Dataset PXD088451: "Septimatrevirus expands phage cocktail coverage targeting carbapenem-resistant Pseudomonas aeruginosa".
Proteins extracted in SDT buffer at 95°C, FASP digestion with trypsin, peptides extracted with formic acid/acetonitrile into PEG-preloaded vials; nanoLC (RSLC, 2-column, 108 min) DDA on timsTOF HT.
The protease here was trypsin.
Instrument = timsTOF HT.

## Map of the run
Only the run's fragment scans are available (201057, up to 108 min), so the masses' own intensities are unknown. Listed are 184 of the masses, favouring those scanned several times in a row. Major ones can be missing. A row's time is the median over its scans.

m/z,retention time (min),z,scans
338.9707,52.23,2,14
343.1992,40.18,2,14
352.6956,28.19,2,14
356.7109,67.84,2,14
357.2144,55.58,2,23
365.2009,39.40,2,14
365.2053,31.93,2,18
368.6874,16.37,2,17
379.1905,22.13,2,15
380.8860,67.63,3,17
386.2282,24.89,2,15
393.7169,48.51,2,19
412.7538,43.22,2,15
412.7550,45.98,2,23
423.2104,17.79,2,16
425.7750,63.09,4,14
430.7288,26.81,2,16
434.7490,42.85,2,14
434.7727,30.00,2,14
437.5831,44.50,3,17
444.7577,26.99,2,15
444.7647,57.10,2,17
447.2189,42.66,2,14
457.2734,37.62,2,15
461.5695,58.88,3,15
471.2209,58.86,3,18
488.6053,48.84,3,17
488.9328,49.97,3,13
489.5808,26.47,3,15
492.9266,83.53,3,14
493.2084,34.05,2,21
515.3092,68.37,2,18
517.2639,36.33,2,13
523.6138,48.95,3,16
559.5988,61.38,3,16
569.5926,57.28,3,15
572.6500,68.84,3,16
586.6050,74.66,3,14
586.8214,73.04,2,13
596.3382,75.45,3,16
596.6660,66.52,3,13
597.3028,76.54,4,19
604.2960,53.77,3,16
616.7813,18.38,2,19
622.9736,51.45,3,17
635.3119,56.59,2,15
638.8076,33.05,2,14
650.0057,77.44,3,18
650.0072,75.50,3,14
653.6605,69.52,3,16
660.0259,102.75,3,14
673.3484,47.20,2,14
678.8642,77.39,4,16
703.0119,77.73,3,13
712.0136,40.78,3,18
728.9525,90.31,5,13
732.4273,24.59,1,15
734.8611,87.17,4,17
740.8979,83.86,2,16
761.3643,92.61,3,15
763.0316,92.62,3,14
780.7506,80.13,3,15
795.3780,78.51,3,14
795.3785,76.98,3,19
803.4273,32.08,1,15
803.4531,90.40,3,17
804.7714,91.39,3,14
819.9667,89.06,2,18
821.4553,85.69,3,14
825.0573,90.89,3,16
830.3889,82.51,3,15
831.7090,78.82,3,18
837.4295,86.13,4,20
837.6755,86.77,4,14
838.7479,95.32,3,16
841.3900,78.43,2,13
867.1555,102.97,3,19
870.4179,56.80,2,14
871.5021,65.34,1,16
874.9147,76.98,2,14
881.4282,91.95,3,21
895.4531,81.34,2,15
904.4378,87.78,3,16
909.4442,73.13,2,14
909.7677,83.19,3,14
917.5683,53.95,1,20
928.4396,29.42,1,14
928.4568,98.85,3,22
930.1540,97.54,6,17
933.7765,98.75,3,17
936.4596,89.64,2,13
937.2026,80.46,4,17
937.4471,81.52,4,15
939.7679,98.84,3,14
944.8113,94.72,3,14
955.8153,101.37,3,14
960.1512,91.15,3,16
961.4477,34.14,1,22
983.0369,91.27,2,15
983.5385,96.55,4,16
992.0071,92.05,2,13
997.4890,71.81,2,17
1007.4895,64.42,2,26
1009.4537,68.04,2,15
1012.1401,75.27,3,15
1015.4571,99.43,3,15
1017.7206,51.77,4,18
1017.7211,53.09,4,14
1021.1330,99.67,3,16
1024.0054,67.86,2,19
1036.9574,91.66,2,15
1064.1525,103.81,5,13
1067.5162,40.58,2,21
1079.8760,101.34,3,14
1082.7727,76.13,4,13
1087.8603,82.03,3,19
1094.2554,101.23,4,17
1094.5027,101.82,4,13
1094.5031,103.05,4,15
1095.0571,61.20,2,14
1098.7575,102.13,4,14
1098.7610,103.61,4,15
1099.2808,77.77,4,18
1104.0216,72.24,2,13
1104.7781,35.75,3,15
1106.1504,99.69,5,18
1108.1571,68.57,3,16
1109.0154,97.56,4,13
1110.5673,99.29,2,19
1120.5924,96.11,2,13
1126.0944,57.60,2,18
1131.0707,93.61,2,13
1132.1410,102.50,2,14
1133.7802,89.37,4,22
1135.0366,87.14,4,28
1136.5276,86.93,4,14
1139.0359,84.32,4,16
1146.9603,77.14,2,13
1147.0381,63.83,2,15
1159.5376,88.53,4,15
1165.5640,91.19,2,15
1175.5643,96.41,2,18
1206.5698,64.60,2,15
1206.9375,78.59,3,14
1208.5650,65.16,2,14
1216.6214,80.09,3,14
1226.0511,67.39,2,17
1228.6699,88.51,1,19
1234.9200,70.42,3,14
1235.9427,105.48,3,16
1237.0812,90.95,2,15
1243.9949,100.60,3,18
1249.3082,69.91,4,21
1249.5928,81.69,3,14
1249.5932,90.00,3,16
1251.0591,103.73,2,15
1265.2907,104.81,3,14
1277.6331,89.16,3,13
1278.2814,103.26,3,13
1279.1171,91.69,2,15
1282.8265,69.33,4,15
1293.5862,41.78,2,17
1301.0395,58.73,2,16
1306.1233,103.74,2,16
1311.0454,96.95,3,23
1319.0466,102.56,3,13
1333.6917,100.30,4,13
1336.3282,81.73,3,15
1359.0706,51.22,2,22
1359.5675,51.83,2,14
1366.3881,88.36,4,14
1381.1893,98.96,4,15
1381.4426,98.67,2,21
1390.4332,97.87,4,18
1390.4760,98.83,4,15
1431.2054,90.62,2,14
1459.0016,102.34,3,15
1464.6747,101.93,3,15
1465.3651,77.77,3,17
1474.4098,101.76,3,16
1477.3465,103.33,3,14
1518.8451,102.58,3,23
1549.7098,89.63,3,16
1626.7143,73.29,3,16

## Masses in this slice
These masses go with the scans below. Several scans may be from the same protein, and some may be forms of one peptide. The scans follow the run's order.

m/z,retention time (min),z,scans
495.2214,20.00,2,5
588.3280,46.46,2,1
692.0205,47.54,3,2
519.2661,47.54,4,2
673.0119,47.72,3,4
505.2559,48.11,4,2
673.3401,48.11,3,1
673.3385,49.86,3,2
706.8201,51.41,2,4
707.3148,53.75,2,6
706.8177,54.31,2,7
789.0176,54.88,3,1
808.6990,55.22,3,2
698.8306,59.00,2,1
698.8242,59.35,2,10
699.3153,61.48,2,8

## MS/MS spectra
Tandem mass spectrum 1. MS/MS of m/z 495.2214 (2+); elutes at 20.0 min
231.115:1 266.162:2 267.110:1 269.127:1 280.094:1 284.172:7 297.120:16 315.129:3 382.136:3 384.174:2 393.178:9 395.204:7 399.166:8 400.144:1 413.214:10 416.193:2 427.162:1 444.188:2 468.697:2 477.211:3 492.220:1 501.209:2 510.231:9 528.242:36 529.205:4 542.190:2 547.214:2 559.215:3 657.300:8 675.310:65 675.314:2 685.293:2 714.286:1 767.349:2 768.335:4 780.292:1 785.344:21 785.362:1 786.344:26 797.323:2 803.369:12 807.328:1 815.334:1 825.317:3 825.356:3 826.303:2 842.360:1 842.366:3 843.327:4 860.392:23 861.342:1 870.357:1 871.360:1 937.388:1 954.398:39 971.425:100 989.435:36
Sequence: EGQFDEHK - 0.99
Labelled peaks: 266.162 y2-H2O, 267.110 internal EH, 284.172 y2, 297.120 b3-H2O, 315.129 b3, 382.136 internal DEH, 395.204 y3-H2O, 413.214 y3, 444.188 b4-H2O, 510.231 y4-H2O, 528.242 y4, 529.205 internal FDEH, 559.215 b5-H2O, 657.300 y5-H2O, 675.310 y5, 785.362 y6-H2O, 786.344 y6-NH3, 803.369 y6, 815.334 a7, 825.317 b7-H2O, 826.303 b7-NH3, 843.327 b7, 860.392 y7, 989.435 precursor

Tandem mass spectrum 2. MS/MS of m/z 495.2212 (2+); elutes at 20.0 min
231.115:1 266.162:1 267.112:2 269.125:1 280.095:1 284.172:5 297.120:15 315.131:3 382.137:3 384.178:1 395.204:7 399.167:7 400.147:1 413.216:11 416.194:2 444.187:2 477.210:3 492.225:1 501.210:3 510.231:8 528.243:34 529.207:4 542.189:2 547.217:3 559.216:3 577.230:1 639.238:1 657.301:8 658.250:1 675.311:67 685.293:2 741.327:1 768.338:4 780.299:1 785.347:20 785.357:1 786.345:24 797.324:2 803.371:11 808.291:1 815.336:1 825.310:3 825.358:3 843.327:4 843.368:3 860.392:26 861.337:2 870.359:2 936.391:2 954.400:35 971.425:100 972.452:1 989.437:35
The same precursor as scan 1 and at about the same time. The peaks in common include that scan's b3, b7, y2, y3, y4, y5, y6 and y7.
Sequence: EGQFDEHK - 0.99
Labelled peaks: 266.162 y2-H2O, 267.112 internal EH, 284.172 y2, 297.120 b3-H2O, 315.131 b3, 382.137 internal DEH, 395.204 y3-H2O, 413.216 y3, 444.187 b4-H2O, 510.231 y4-H2O, 528.243 y4, 529.207 internal FDEH, 559.216 b5-H2O, 577.230 b5, 657.301 y5-H2O, 675.311 y5, 785.357 y6-H2O, 786.345 y6-NH3, 803.371 y6, 815.336 a7, 843.327 b7, 843.368 y7-NH3, 860.392 y7, 989.437 precursor

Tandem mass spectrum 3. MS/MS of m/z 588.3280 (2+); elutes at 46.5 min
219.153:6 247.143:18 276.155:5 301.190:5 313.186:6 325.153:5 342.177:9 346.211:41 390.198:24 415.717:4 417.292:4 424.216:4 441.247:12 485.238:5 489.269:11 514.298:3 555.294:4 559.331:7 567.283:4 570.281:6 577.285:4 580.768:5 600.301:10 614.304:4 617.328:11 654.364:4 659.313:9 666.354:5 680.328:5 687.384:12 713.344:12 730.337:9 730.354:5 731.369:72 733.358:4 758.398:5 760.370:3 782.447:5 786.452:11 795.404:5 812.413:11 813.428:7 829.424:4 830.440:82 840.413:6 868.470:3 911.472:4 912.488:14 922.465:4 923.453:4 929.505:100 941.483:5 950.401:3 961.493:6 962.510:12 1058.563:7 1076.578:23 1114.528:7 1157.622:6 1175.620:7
Sequence: VFVVNQVNKE - 0.99
Labelled peaks: 219.153 a2, 247.143 b2, 276.155 y2, 313.186 internal VVN, 342.177 internal VNQ, 346.211 b3, 390.198 y3, 415.717 y7(2+), 441.247 internal VVNQ, 489.269 y4, 559.331 b5, 600.301 y5-NH3, 617.328 y5, 687.384 b6, 731.369 y6, 786.452 b7, 812.413 y7-H2O, 830.440 y7, 912.488 y8-NH3, 929.505 y8, 1058.563 y9-H2O, 1076.578 y9

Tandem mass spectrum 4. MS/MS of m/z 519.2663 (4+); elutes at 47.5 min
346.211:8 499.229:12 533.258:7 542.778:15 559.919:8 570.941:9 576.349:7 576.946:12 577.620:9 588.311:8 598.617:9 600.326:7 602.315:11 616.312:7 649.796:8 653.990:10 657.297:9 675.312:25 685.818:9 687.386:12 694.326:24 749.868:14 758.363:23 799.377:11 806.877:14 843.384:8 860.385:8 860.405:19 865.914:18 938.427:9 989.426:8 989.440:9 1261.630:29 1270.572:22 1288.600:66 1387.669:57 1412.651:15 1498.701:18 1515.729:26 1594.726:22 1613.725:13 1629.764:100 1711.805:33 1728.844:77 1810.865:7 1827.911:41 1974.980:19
Against scan 3, this peptide measures about 898.39 Da heavier. Recurring here: that scan's b3 and b6. Shifted by that mass: that scan's y3 to 1288.600 (y10 here), y4 to 1387.669 (y11 here), y5 to 1515.729 (y12 here), y6 to 1629.764 (y13 here), y7 to 1728.844 (y14 here).
Sequence: VFVVNQVNK(cam)EGQFDEHK - 0.70
Labelled peaks: 346.211 b3, 576.946 y14(3+), 657.297 y5-H2O, 675.312 y5, 685.818 y11-NH3(2+), 687.386 b6, 694.326 y11(2+), 758.363 y12(2+), 806.877 y13-NH3(2+), 860.385 y7, 989.426 y8, 1270.572 y10-H2O, 1288.600 y10, 1387.669 y11, 1498.701 y12-NH3, 1515.729 y12, 1629.764 y13, 1711.805 y14-NH3, 1728.844 y14, 1810.865 y15-NH3, 1827.911 y15, 1974.980 y16

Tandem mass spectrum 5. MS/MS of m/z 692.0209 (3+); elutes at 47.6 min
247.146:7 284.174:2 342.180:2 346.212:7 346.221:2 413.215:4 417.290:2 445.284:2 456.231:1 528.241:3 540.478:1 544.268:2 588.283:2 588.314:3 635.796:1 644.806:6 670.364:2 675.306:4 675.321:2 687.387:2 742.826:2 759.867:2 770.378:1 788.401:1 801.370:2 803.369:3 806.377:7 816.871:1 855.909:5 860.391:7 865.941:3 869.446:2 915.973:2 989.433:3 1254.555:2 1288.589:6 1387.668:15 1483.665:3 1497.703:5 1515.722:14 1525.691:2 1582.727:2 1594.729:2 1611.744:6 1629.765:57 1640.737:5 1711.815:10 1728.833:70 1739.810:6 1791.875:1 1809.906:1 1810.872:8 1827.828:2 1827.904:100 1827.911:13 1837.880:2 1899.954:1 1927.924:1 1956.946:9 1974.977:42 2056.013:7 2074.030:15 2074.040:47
Compared with scan 3, the neutral mass is about 898.40 Da heavier. Recurring here: that scan's b2, b3 and b6. Moved by the same mass: that scan's y3 to 1288.589 (y10 here), y4 to 1387.668 (y11 here), y5 to 1515.722 (y12 here), y6 to 1629.765 (y13 here), y7 to 1728.833 (y14 here).
Sequence: VFVVNQVNK(cam)EGQFDEHK - 0.75
Labelled peaks: 247.146 b2, 284.174 y2, 342.180 internal VNQ, 346.212 b3, 413.215 y3, 417.290 a4, 445.284 b4, 528.241 y4, 635.796 y10-H2O(2+), 644.806 y10(2+), 670.364 b6-NH3, 675.306 y5, 687.387 b6, 803.369 y6, 806.377 y13-H2O(2+), 855.909 y14-H2O(2+), 860.391 y7, 989.433 y8, 1288.589 y10, 1387.668 y11, 1497.703 y12-H2O, 1515.722 y12, 1611.744 y13-H2O, 1629.765 y13, 1711.815 y14-NH3, 1728.833 y14, 1809.906 y15-H2O, 1810.872 y15-NH3, 1827.904 y15, 1927.924 b16, 1956.946 y16-H2O, 1974.977 y16, 2074.040 precursor

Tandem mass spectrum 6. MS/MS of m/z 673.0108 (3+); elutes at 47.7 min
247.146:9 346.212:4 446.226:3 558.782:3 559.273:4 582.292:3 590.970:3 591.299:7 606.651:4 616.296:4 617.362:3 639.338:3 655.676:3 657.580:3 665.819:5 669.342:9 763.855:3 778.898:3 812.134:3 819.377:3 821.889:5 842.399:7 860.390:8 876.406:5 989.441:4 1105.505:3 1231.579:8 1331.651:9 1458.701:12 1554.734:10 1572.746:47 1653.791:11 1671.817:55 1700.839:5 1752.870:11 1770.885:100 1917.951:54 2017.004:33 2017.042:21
Relative to scan 3, this peptide measures about 841.37 Da heavier. Recurring here: scan 3's b2 and b3. Shifted by that mass: scan 3's y3 to 1231.579 (y10 here), y5 to 1458.701 (y12 here), y6 to 1572.746 (y13 here), y7 to 1671.817 (y14 here), y8 to 1770.885 (y15 here).
Sequence: VFVVNQVNKEGQFDEHK - 0.99
Labelled peaks: 247.146 b2, 346.212 b3, 559.273 y9(2+), 590.970 y15(3+), 616.296 y10(2+), 665.819 y11(2+), 860.390 y7, 989.441 y8, 1231.579 y10, 1458.701 y12, 1554.734 y13-H2O, 1572.746 y13, 1653.791 y14-H2O, 1671.817 y14, 1752.870 y15-H2O, 1770.885 y15, 1917.951 y16

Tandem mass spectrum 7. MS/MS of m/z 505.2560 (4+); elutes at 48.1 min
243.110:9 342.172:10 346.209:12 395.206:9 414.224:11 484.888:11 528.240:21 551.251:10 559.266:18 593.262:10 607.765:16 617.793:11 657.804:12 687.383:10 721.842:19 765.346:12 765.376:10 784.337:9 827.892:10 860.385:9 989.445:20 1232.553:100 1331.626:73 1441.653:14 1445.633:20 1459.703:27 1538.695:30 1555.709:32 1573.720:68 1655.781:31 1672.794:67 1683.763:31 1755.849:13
Relative to scan 6, this peptide measures about 0.98 Da heavier. The peaks in common include that scan's b3, y7, y8 and y9(2+). Shifted by that mass: that scan's y10 to 1232.553, y13 to 1573.720, y14 to 1672.794.
Sequence: VFVVNQVN(deam)KEGQFDEHK - 0.90
Labelled peaks: 243.110 internal NQ, 346.209 b3, 395.206 y3-H2O, 528.240 y4, 559.266 y9(2+), 657.804 y11-NH3(2+), 687.383 b6, 721.842 y12-NH3(2+), 827.892 y14-H2O(2+), 860.385 y7, 989.445 y8, 1232.553 y10, 1331.626 y11, 1441.653 y12-H2O, 1555.709 y13-H2O, 1573.720 y13, 1655.781 y14-NH3, 1672.794 y14

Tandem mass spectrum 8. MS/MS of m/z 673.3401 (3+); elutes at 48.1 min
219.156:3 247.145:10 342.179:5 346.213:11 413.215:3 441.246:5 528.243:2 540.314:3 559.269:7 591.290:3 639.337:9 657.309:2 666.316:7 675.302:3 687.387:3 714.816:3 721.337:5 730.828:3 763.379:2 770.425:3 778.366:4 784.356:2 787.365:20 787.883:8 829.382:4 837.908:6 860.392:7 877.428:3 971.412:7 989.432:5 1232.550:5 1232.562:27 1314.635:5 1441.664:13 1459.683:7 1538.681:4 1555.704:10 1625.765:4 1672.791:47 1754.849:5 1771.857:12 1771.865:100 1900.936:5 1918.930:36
Same neutral mass as scan 7, in a different charge state and at about the same time. The peaks in common include that scan's b3, b6, y4, y7, y8, y9(2+), y10 and y14.
Sequence: VFVVNQVN(deam)KEGQFDEHK - 0.99
Labelled peaks: 247.145 b2, 342.179 internal VNQ, 346.213 b3, 413.215 y3, 441.246 internal VVNQ, 528.243 y4, 559.269 y9(2+), 591.290 y15(3+), 666.316 y11(2+), 675.302 y5, 687.387 b6, 721.337 y12-H2O(2+), 778.366 y13-H2O(2+), 787.365 y13(2+), 860.392 y7, 877.428 y15-H2O(2+), 971.412 y8-H2O, 989.432 y8, 1232.550 y10, 1441.664 y12-H2O, 1459.683 y12, 1555.704 y13-H2O, 1672.791 y14, 1754.849 y15-NH3, 1771.865 y15, 1900.936 y16-H2O, 1918.930 y16

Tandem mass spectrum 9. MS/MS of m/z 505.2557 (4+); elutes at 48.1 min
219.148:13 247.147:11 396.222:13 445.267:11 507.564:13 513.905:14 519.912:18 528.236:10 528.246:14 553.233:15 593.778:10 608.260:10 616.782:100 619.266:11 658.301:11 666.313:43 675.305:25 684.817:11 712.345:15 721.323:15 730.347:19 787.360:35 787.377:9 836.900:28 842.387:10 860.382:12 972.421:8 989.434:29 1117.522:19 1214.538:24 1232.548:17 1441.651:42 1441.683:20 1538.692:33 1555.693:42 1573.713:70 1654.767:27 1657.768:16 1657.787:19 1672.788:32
The same precursor as scan 7 and at about the same time. The peaks in common include that scan's y4, y7, y8, y10, y13 and y14.
Sequence: VFVVNQVN(deam)KEGQFDEHK - 0.99
Labelled peaks: 219.148 a2, 247.147 b2, 528.246 y4, 608.260 y10-NH3(2+), 616.782 y10(2+), 666.313 y11(2+), 675.305 y5, 730.347 y12(2+), 787.360 y13(2+), 836.900 y14(2+), 842.387 y7-H2O, 860.382 y7, 972.421 y8-NH3, 989.434 y8, 1117.522 y9, 1214.538 y10-H2O, 1232.548 y10, 1441.683 y12-H2O, 1555.693 y13-H2O, 1573.713 y13, 1654.767 y14-H2O, 1672.788 y14

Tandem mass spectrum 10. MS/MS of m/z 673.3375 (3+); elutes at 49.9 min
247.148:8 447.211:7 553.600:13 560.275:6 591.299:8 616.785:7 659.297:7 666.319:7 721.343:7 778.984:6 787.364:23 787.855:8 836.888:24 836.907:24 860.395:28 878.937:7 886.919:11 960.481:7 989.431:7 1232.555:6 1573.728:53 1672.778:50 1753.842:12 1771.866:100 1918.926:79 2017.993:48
Same neutral mass as scan 9, at another charge, but 2 min later. Recurring here: that scan's y8, y10, y10(2+), y11(2+), y13, y13(2+), y14 and y14(2+).
Sequence: VFVVNQVN(deam)KEGQFDEHK - 0.95
Labelled peaks: 247.148 b2, 616.785 y10(2+), 666.319 y11(2+), 721.343 y12-H2O(2+), 787.364 y13(2+), 836.907 y14(2+), 860.395 y7, 989.431 y8, 1232.555 y10, 1573.728 y13, 1672.778 y14, 1753.842 y15-H2O, 1771.866 y15, 1918.926 y16, 2017.993 precursor

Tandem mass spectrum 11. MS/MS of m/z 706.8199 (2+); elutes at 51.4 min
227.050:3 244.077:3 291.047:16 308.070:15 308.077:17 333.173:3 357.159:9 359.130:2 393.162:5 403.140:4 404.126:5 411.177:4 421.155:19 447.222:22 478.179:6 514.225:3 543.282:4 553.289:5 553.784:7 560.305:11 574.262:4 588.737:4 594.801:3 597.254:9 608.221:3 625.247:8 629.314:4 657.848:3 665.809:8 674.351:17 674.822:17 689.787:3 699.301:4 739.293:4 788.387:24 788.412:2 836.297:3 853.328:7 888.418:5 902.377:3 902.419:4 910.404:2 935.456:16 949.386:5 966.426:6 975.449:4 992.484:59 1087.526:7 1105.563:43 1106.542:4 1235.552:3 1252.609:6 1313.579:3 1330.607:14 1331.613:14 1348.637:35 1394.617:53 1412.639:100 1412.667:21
Sequence: C(cam)M(ox)LGFNNINDAK - 0.99
Labelled peaks: 244.077 b2-CH4SO, 308.070 b2, 333.173 y3, 357.159 b3-CH4SO, 393.162 a3, 403.140 b3-H2O, 421.155 b3, 447.222 y4, 478.179 b4, 543.282 y5-NH3, 553.289 y10(2+), 560.305 y5, 597.254 a5, 625.247 b5, 674.351 y6, 674.822 precursor-CH4SO(2+), 739.293 b6, 788.387 y7, 836.297 b7-NH3, 853.328 b7, 902.419 b8-CH4SO, 935.456 y8, 949.386 b8-NH3, 966.426 b8, 975.449 y9-NH3, 992.484 y9, 1105.563 y10, 1235.552 y11-NH3, 1252.609 y11, 1412.639 precursor

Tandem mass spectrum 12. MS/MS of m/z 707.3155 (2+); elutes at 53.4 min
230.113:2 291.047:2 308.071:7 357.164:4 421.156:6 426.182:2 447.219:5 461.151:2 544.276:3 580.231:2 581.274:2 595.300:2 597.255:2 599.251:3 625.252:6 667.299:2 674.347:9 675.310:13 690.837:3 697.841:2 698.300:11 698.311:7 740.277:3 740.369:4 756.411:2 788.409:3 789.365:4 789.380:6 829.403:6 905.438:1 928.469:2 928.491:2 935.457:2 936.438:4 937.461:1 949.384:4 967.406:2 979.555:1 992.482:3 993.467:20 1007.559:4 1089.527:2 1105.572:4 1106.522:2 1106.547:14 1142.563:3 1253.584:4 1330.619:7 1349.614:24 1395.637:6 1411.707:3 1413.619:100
Against scan 11, the neutral mass is about 0.99 Da heavier. The peaks in common include that scan's b2, b3, b5, y4 and y6. Shifted by that mass: scan 11's b6 to 740.277, b8 to 967.406, y7 to 789.380, y8 to 936.438, y9 to 993.467.
Sequence: C(cam)M(ox)LGFN(deam)NINDAK - 0.99
Labelled peaks: 308.071 b2, 421.156 b3, 447.219 y4, 597.255 a5, 625.252 b5, 674.347 y6, 675.310 precursor-CH4SO(2+), 698.300 precursor-H2O(2+), 740.277 b6, 789.380 y7, 936.438 y8, 949.384 b8-H2O, 967.406 b8, 993.467 y9, 1089.527 y10-NH3, 1106.547 y10, 1253.584 y11, 1413.619 precursor

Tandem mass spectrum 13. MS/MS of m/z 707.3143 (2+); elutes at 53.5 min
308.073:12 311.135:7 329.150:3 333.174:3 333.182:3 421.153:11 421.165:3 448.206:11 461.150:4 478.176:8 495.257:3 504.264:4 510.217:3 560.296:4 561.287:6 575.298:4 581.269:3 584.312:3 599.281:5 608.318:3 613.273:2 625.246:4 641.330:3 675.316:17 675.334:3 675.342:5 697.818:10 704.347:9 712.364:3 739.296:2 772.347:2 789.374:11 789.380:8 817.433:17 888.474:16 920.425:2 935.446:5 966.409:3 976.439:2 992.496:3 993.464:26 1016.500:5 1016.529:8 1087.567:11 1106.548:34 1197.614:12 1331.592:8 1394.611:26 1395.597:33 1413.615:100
The same precursor as scan 12 and at about the same time. A modification may sit on another residue here, which would move the fragments between the two sites. The peaks in common include that scan's b2, b3, b5, y7, y9 and y10.
Sequence: C(cam)M(ox)LGFNNIN(deam)DAK - 0.98
Labelled peaks: 308.073 b2, 333.174 y3, 421.153 b3, 448.206 y4, 478.176 b4, 561.287 y5, 625.246 b5, 675.334 y6, 739.296 b6, 772.347 y7-NH3, 789.374 y7, 966.409 b8, 976.439 y9-NH3, 993.464 y9, 1106.548 y10, 1413.615 precursor

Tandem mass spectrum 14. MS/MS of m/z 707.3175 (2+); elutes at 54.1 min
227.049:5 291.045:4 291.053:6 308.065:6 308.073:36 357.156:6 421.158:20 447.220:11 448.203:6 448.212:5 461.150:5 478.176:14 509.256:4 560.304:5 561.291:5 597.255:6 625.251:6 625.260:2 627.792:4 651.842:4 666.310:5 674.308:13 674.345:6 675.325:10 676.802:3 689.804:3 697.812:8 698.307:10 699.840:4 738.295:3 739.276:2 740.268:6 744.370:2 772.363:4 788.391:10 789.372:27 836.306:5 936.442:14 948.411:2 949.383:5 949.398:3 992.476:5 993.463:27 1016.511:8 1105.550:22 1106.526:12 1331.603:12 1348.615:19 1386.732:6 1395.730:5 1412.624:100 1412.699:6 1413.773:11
The same precursor as scan 12. Recurring here: scan 12's b3, b5, b6, y4, y6, y7, y8 and y9.
Sequence: C(cam)M(ox)LGFN(deam)NINDAK - 0.65; or C(cam)M(ox)LGFNNIN(deam)DAK - 0.15; or C(cam)M(ox)LGFNN(deam)INDAK - 0.10; or C(cam)M(ox)LGFNNINDAK with an M+1 precursor - 0.05
Labelled peaks, taking the likeliest candidate: 308.073 b2, 421.158 b3, 447.220 y4, 478.176 b4, 560.304 y5, 597.255 a5, 625.251 b5, 674.345 y6, 698.307 precursor-H2O(2+), 740.268 b6, 789.372 y7, 836.306 b7-H2O, 936.442 y8, 949.398 b8-H2O, 993.463 y9

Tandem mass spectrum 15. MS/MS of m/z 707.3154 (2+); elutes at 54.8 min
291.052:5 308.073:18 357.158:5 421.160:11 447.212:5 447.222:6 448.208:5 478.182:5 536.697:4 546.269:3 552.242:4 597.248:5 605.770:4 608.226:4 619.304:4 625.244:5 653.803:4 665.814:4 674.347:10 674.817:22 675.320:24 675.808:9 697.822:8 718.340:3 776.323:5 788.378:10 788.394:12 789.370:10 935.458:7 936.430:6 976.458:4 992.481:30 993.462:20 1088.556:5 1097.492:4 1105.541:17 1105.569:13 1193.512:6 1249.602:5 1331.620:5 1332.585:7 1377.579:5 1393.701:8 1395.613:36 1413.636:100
Sequence: C(cam)M(ox)LGFNNINDAK with an M+1 precursor - 0.85
Labelled peaks: 308.073 b2, 357.158 b3-CH4SO, 421.160 b3, 447.222 y4, 478.182 b4, 625.244 b5, 674.347 y6, 674.817 precursor-CH4SO(2+), 675.320 precursor-CH4SO(2+) iso1, 697.822 precursor-H2O(2+), 788.394 y7, 935.458 y8, 992.481 y9, 1088.556 y10-NH3, 1105.569 y10

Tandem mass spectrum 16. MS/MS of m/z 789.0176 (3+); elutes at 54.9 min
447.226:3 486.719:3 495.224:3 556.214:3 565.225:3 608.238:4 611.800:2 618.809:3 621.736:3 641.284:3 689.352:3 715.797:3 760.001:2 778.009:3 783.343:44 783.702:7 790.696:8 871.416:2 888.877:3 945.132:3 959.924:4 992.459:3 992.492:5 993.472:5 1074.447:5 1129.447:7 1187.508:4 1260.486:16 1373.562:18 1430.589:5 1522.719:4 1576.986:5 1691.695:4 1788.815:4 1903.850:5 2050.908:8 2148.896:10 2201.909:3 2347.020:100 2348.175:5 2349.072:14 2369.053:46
Sequence: EGQFDE(-h2o)H(ox)KC(cam)MLGFNNINDAK - 0.35
Labelled peaks: 447.226 y4, 556.214 b9-H2O(2+), 565.225 b9(2+), 618.809 y11(2+), 621.736 b10-H2O(2+), 715.797 b12(2+), 783.343 precursor-NH3(3+), 959.924 b16(2+), 992.492 y9, 1074.447 b18(2+), 1129.447 b9, 1260.486 b10, 1373.562 b11, 1430.589 b12, 1691.695 b14, 1788.815 y15, 1903.850 y16, 2050.908 y17, 2201.909 b19-NH3

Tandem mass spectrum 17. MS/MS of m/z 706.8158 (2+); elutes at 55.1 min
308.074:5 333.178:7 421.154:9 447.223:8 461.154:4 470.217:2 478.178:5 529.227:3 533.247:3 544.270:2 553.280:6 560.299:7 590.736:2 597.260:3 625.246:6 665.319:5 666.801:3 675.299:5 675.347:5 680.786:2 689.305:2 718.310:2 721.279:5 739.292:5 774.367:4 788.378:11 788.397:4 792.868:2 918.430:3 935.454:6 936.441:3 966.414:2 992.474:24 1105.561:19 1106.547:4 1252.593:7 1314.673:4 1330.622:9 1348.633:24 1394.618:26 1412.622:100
Same precursor as scan 11, but 4 min later. Shared peaks include scan 11's y4, y5, y7, y8, y9, y10, y10(2+) and y11.
Sequence: C(cam)M(ox)LGFNNINDAK - 0.90
Labelled peaks: 308.074 b2, 333.178 y3, 421.154 b3, 447.223 y4, 478.178 b4, 544.270 y10-H2O(2+), 553.280 y10(2+), 560.299 y5, 625.246 b5, 721.279 b6-H2O, 739.292 b6, 788.397 y7, 918.430 y8-NH3, 935.454 y8, 966.414 b8, 992.474 y9, 1105.561 y10, 1252.593 y11, 1412.622 precursor

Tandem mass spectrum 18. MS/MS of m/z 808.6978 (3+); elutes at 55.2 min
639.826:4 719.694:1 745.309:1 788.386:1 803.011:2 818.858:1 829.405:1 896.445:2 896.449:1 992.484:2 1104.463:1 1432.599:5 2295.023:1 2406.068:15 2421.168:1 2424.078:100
Sequence: EGQFDEHK(cam)C(cam)MLGFNNINDAK - 0.15; or EGQFDEH(cam)KC(cam)MLGFNNINDAK - 0.10; or (cam)-EGQFDEHKC(cam)MLGFNNINDAK - 0.05
Same sequence; the site is what is uncertain.
Labelled peaks, taking the likeliest candidate: 745.309 b12(2+), 788.386 y7, 803.011 precursor-NH3(3+), 818.858 b13(2+), 992.484 y9, 1432.599 b11, 2295.023 y19, 2424.078 precursor

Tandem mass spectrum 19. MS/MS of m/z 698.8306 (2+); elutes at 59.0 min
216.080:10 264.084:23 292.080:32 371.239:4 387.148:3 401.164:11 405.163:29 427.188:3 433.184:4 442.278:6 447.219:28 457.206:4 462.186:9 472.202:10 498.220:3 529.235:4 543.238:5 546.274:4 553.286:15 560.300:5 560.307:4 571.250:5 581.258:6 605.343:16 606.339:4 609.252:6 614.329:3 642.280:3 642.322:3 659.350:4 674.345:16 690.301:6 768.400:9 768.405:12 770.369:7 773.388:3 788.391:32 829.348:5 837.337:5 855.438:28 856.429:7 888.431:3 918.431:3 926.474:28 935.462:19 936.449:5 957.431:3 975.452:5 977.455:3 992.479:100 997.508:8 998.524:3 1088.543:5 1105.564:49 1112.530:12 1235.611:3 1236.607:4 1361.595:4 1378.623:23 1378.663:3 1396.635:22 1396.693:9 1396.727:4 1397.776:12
Compared with scan 17, this peptide measures about 15.97 Da lighter. The peaks in common include scan 17's y4, y5, y7, y8, y9, y10 and y10(2+). Moved by the same mass: that scan's y11 to 1236.607.
Sequence: C(cam)MLGFNNINDAK - 0.90
Labelled peaks: 264.084 a2, 292.080 b2, 387.148 b3-H2O, 405.163 b3, 433.184 internal GFNN, 447.219 y4, 457.206 internal NIND, 462.186 b4, 553.286 y10(2+), 560.300 y5, 581.258 a5, 609.252 b5, 674.345 y6, 690.301 precursor-NH3(2+), 788.391 y7, 837.337 b7, 918.431 y8-NH3, 935.462 y8, 975.452 y9-NH3, 992.479 y9, 1088.543 y10-NH3, 1105.564 y10, 1236.607 y11, 1396.635 precursor

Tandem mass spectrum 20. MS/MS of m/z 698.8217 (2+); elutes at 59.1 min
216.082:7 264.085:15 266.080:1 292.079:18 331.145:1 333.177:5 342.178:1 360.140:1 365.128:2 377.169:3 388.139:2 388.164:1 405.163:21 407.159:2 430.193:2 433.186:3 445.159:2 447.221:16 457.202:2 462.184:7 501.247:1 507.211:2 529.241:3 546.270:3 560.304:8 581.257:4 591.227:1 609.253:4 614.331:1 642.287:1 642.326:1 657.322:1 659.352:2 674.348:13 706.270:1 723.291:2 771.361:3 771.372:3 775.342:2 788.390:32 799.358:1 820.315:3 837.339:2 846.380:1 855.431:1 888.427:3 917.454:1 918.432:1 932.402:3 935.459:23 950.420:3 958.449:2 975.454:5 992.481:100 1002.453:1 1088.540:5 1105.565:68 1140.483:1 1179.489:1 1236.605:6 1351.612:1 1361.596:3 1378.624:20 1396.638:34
The same precursor as scan 19 and at about the same time. The peaks in common include scan 19's y4, y5, y6, y7, y8, y9, y10 and y11.
Sequence: C(cam)MLGFNNINDAK - 0.99
Labelled peaks: 264.085 a2, 292.079 b2, 333.177 y3, 342.178 internal NNI, 377.169 a3, 405.163 b3, 430.193 y4-NH3, 433.186 internal GFNN, 447.221 y4, 457.202 internal NIND, 462.184 b4, 560.304 y5, 581.257 a5, 609.253 b5, 657.322 y6-NH3, 674.348 y6, 706.270 b6-NH3, 723.291 b6, 771.361 y7-NH3, 788.390 y7, 820.315 b7-NH3, 837.339 b7, 917.454 y8-H2O, 918.432 y8-NH3, 935.459 y8, 950.420 b8, 975.454 y9-NH3, 992.481 y9, 1088.540 y10-NH3, 1105.565 y10, 1179.489 b10, 1236.605 y11, 1396.638 precursor

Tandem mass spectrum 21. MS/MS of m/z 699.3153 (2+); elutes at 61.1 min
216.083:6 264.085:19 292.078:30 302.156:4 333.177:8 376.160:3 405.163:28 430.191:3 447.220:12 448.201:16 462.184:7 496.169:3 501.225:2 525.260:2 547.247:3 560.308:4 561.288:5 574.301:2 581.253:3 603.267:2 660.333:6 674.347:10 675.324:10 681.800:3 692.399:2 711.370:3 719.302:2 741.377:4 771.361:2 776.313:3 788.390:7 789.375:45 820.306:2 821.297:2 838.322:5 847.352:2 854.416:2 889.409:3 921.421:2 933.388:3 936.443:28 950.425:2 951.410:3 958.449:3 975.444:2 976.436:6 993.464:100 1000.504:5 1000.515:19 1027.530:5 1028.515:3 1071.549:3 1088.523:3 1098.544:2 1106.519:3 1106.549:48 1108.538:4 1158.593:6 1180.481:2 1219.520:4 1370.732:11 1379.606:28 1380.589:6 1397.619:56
Relative to scan 19, the neutral mass is about 0.97 Da heavier. Shared peaks include scan 19's b2, b3, b4, y4, y5 and y6. Shifted by that mass: that scan's b7 to 838.322, y7 to 789.375, y8 to 936.443, y9 to 993.464, y10 to 1106.549.
Sequence: C(cam)MLGFN(deam)NINDAK - 0.60; or C(cam)MLGFNN(deam)INDAK - 0.35
Same sequence; the site is what is uncertain.
Labelled peaks, taking the likeliest candidate: 264.085 a2, 292.078 b2, 302.156 internal MLG, 333.177 y3, 405.163 b3, 430.191 y4-NH3, 447.220 y4, 462.184 b4, 560.308 y5, 674.347 y6, 771.361 y7-H2O, 789.375 y7, 820.306 b7-H2O, 821.297 b7-NH3, 838.322 b7, 933.388 b8-H2O, 936.443 y8, 951.410 b8, 976.436 y9-NH3, 993.464 y9, 1106.549 y10, 1180.481 b10, 1397.619 precursor

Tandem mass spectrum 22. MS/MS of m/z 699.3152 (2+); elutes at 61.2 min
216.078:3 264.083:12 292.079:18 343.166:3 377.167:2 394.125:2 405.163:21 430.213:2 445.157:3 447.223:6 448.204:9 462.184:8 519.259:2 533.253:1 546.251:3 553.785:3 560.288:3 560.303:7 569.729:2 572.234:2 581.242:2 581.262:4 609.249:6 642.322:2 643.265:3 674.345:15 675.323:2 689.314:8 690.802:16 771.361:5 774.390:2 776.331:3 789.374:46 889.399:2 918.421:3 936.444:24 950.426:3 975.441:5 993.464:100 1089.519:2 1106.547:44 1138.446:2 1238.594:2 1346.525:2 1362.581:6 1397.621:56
Relative to scan 19, the neutral mass is about 0.97 Da heavier. Recurring here: that scan's b2, b3, b4, b5, y4, y5 and y6. Moved by the same mass: scan 19's y7 to 789.374, y8 to 936.444, y9 to 993.464, y10 to 1106.547.
Sequence: C(cam)MLGFN(deam)NINDAK - 0.85; or C(cam)MLGFNN(deam)INDAK - 0.10
Same sequence; the site is what is uncertain.
Labelled peaks, taking the likeliest candidate: 264.083 a2, 292.079 b2, 377.167 a3, 405.163 b3, 447.223 y4, 462.184 b4, 553.785 y10(2+), 560.303 y5, 581.262 a5, 609.249 b5, 674.345 y6, 690.802 precursor-NH3(2+), 771.361 y7-H2O, 789.374 y7, 918.421 y8-H2O, 936.444 y8, 975.441 y9-H2O, 993.464 y9, 1089.519 y10-NH3, 1106.547 y10, 1397.621 precursor

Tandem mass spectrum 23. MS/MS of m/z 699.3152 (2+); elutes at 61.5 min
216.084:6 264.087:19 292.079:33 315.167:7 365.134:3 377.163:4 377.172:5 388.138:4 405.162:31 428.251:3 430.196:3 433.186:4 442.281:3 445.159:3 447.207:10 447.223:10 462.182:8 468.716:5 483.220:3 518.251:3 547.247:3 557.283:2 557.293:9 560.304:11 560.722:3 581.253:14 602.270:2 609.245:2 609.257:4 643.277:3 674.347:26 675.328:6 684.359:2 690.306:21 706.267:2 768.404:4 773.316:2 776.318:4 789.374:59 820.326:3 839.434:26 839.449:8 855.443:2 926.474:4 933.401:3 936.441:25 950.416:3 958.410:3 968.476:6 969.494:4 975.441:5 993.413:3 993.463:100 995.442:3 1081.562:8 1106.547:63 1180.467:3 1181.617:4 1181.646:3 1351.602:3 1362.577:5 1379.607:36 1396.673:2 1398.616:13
Same precursor as scan 22 and at about the same time. Shared peaks include that scan's b5, y4, y5, y6, y7, y8, y9 and y10.
Sequence: C(cam)MLGFN(deam)NINDAK - 0.65; or C(cam)MLGFNN(deam)INDAK - 0.30
Same sequence; the site is what is uncertain.
Labelled peaks, taking the likeliest candidate: 264.087 a2, 292.079 b2, 315.167 y3-H2O, 377.172 a3, 405.162 b3, 430.196 y4-NH3, 447.223 y4, 462.182 b4, 560.304 y5, 581.253 a5, 609.257 b5, 674.347 y6, 690.306 precursor-H2O(2+), 706.267 b6-H2O, 789.374 y7, 933.401 b8-H2O, 936.441 y8, 993.463 y9, 1106.547 y10, 1180.467 b10

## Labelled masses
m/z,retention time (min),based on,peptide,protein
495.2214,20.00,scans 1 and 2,EGQFDEHK,Uncharacterized protein (A0A6M4B9T0)
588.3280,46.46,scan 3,VFVVNQVNKE,Uncharacterized protein (A0A6M4B9T0)
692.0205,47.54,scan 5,VFVVNQVNK(cam)EGQFDEHK (uncertain),"Uncharacterized protein (A0A6M4B9T0), if the peptide is right"
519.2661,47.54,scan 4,VFVVNQVNK(cam)EGQFDEHK (uncertain),"Uncharacterized protein (A0A6M4B9T0), if the peptide is right"
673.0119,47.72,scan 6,VFVVNQVNKEGQFDEHK,Uncharacterized protein (A0A6M4B9T0)
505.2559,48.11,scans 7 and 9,VFVVNQVN(deam)KEGQFDEHK,Uncharacterized protein (A0A6M4B9T0)
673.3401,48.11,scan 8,VFVVNQVN(deam)KEGQFDEHK,Uncharacterized protein (A0A6M4B9T0)
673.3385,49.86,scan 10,VFVVNQVN(deam)KEGQFDEHK,Uncharacterized protein (A0A6M4B9T0)
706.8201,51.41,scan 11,C(cam)M(ox)LGFNNINDAK,Uncharacterized protein (A0A6M4B9T0)
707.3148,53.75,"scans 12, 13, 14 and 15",C(cam)M(ox)LGFN(deam)NINDAK,Uncharacterized protein (A0A6M4B9T0)
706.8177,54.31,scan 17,C(cam)M(ox)LGFNNINDAK,Uncharacterized protein (A0A6M4B9T0)
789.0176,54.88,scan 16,EGQFDE(-h2o)H(ox)KC(cam)MLGFNNINDAK (only a guess),"Uncharacterized protein (A0A6M4B9T0), if the peptide is right"
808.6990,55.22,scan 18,EGQFDEHK(cam)C(cam)MLGFNNINDAK (only a guess),"Uncharacterized protein (A0A6M4B9T0), if the peptide is right"
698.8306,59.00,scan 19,C(cam)MLGFNNINDAK,Uncharacterized protein (A0A6M4B9T0)
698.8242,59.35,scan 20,C(cam)MLGFNNINDAK,Uncharacterized protein (A0A6M4B9T0)
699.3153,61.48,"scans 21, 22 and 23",C(cam)MLGFN(deam)NINDAK (site uncertain),Uncharacterized protein (A0A6M4B9T0)

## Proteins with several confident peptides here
- Scans 1, 2, 3, 6, 7, 8, 9, 10, 11, 12, 13, 14, 15, 17, 19, 20, 21, 22 and 23: 4 peptides of Uncharacterized protein (A0A6M4B9T0, Pseudomonas phage Epa15). These scans cover residues 696-724 of its 765 residues. Scans 4, 5, 16 and 18 may belong here too.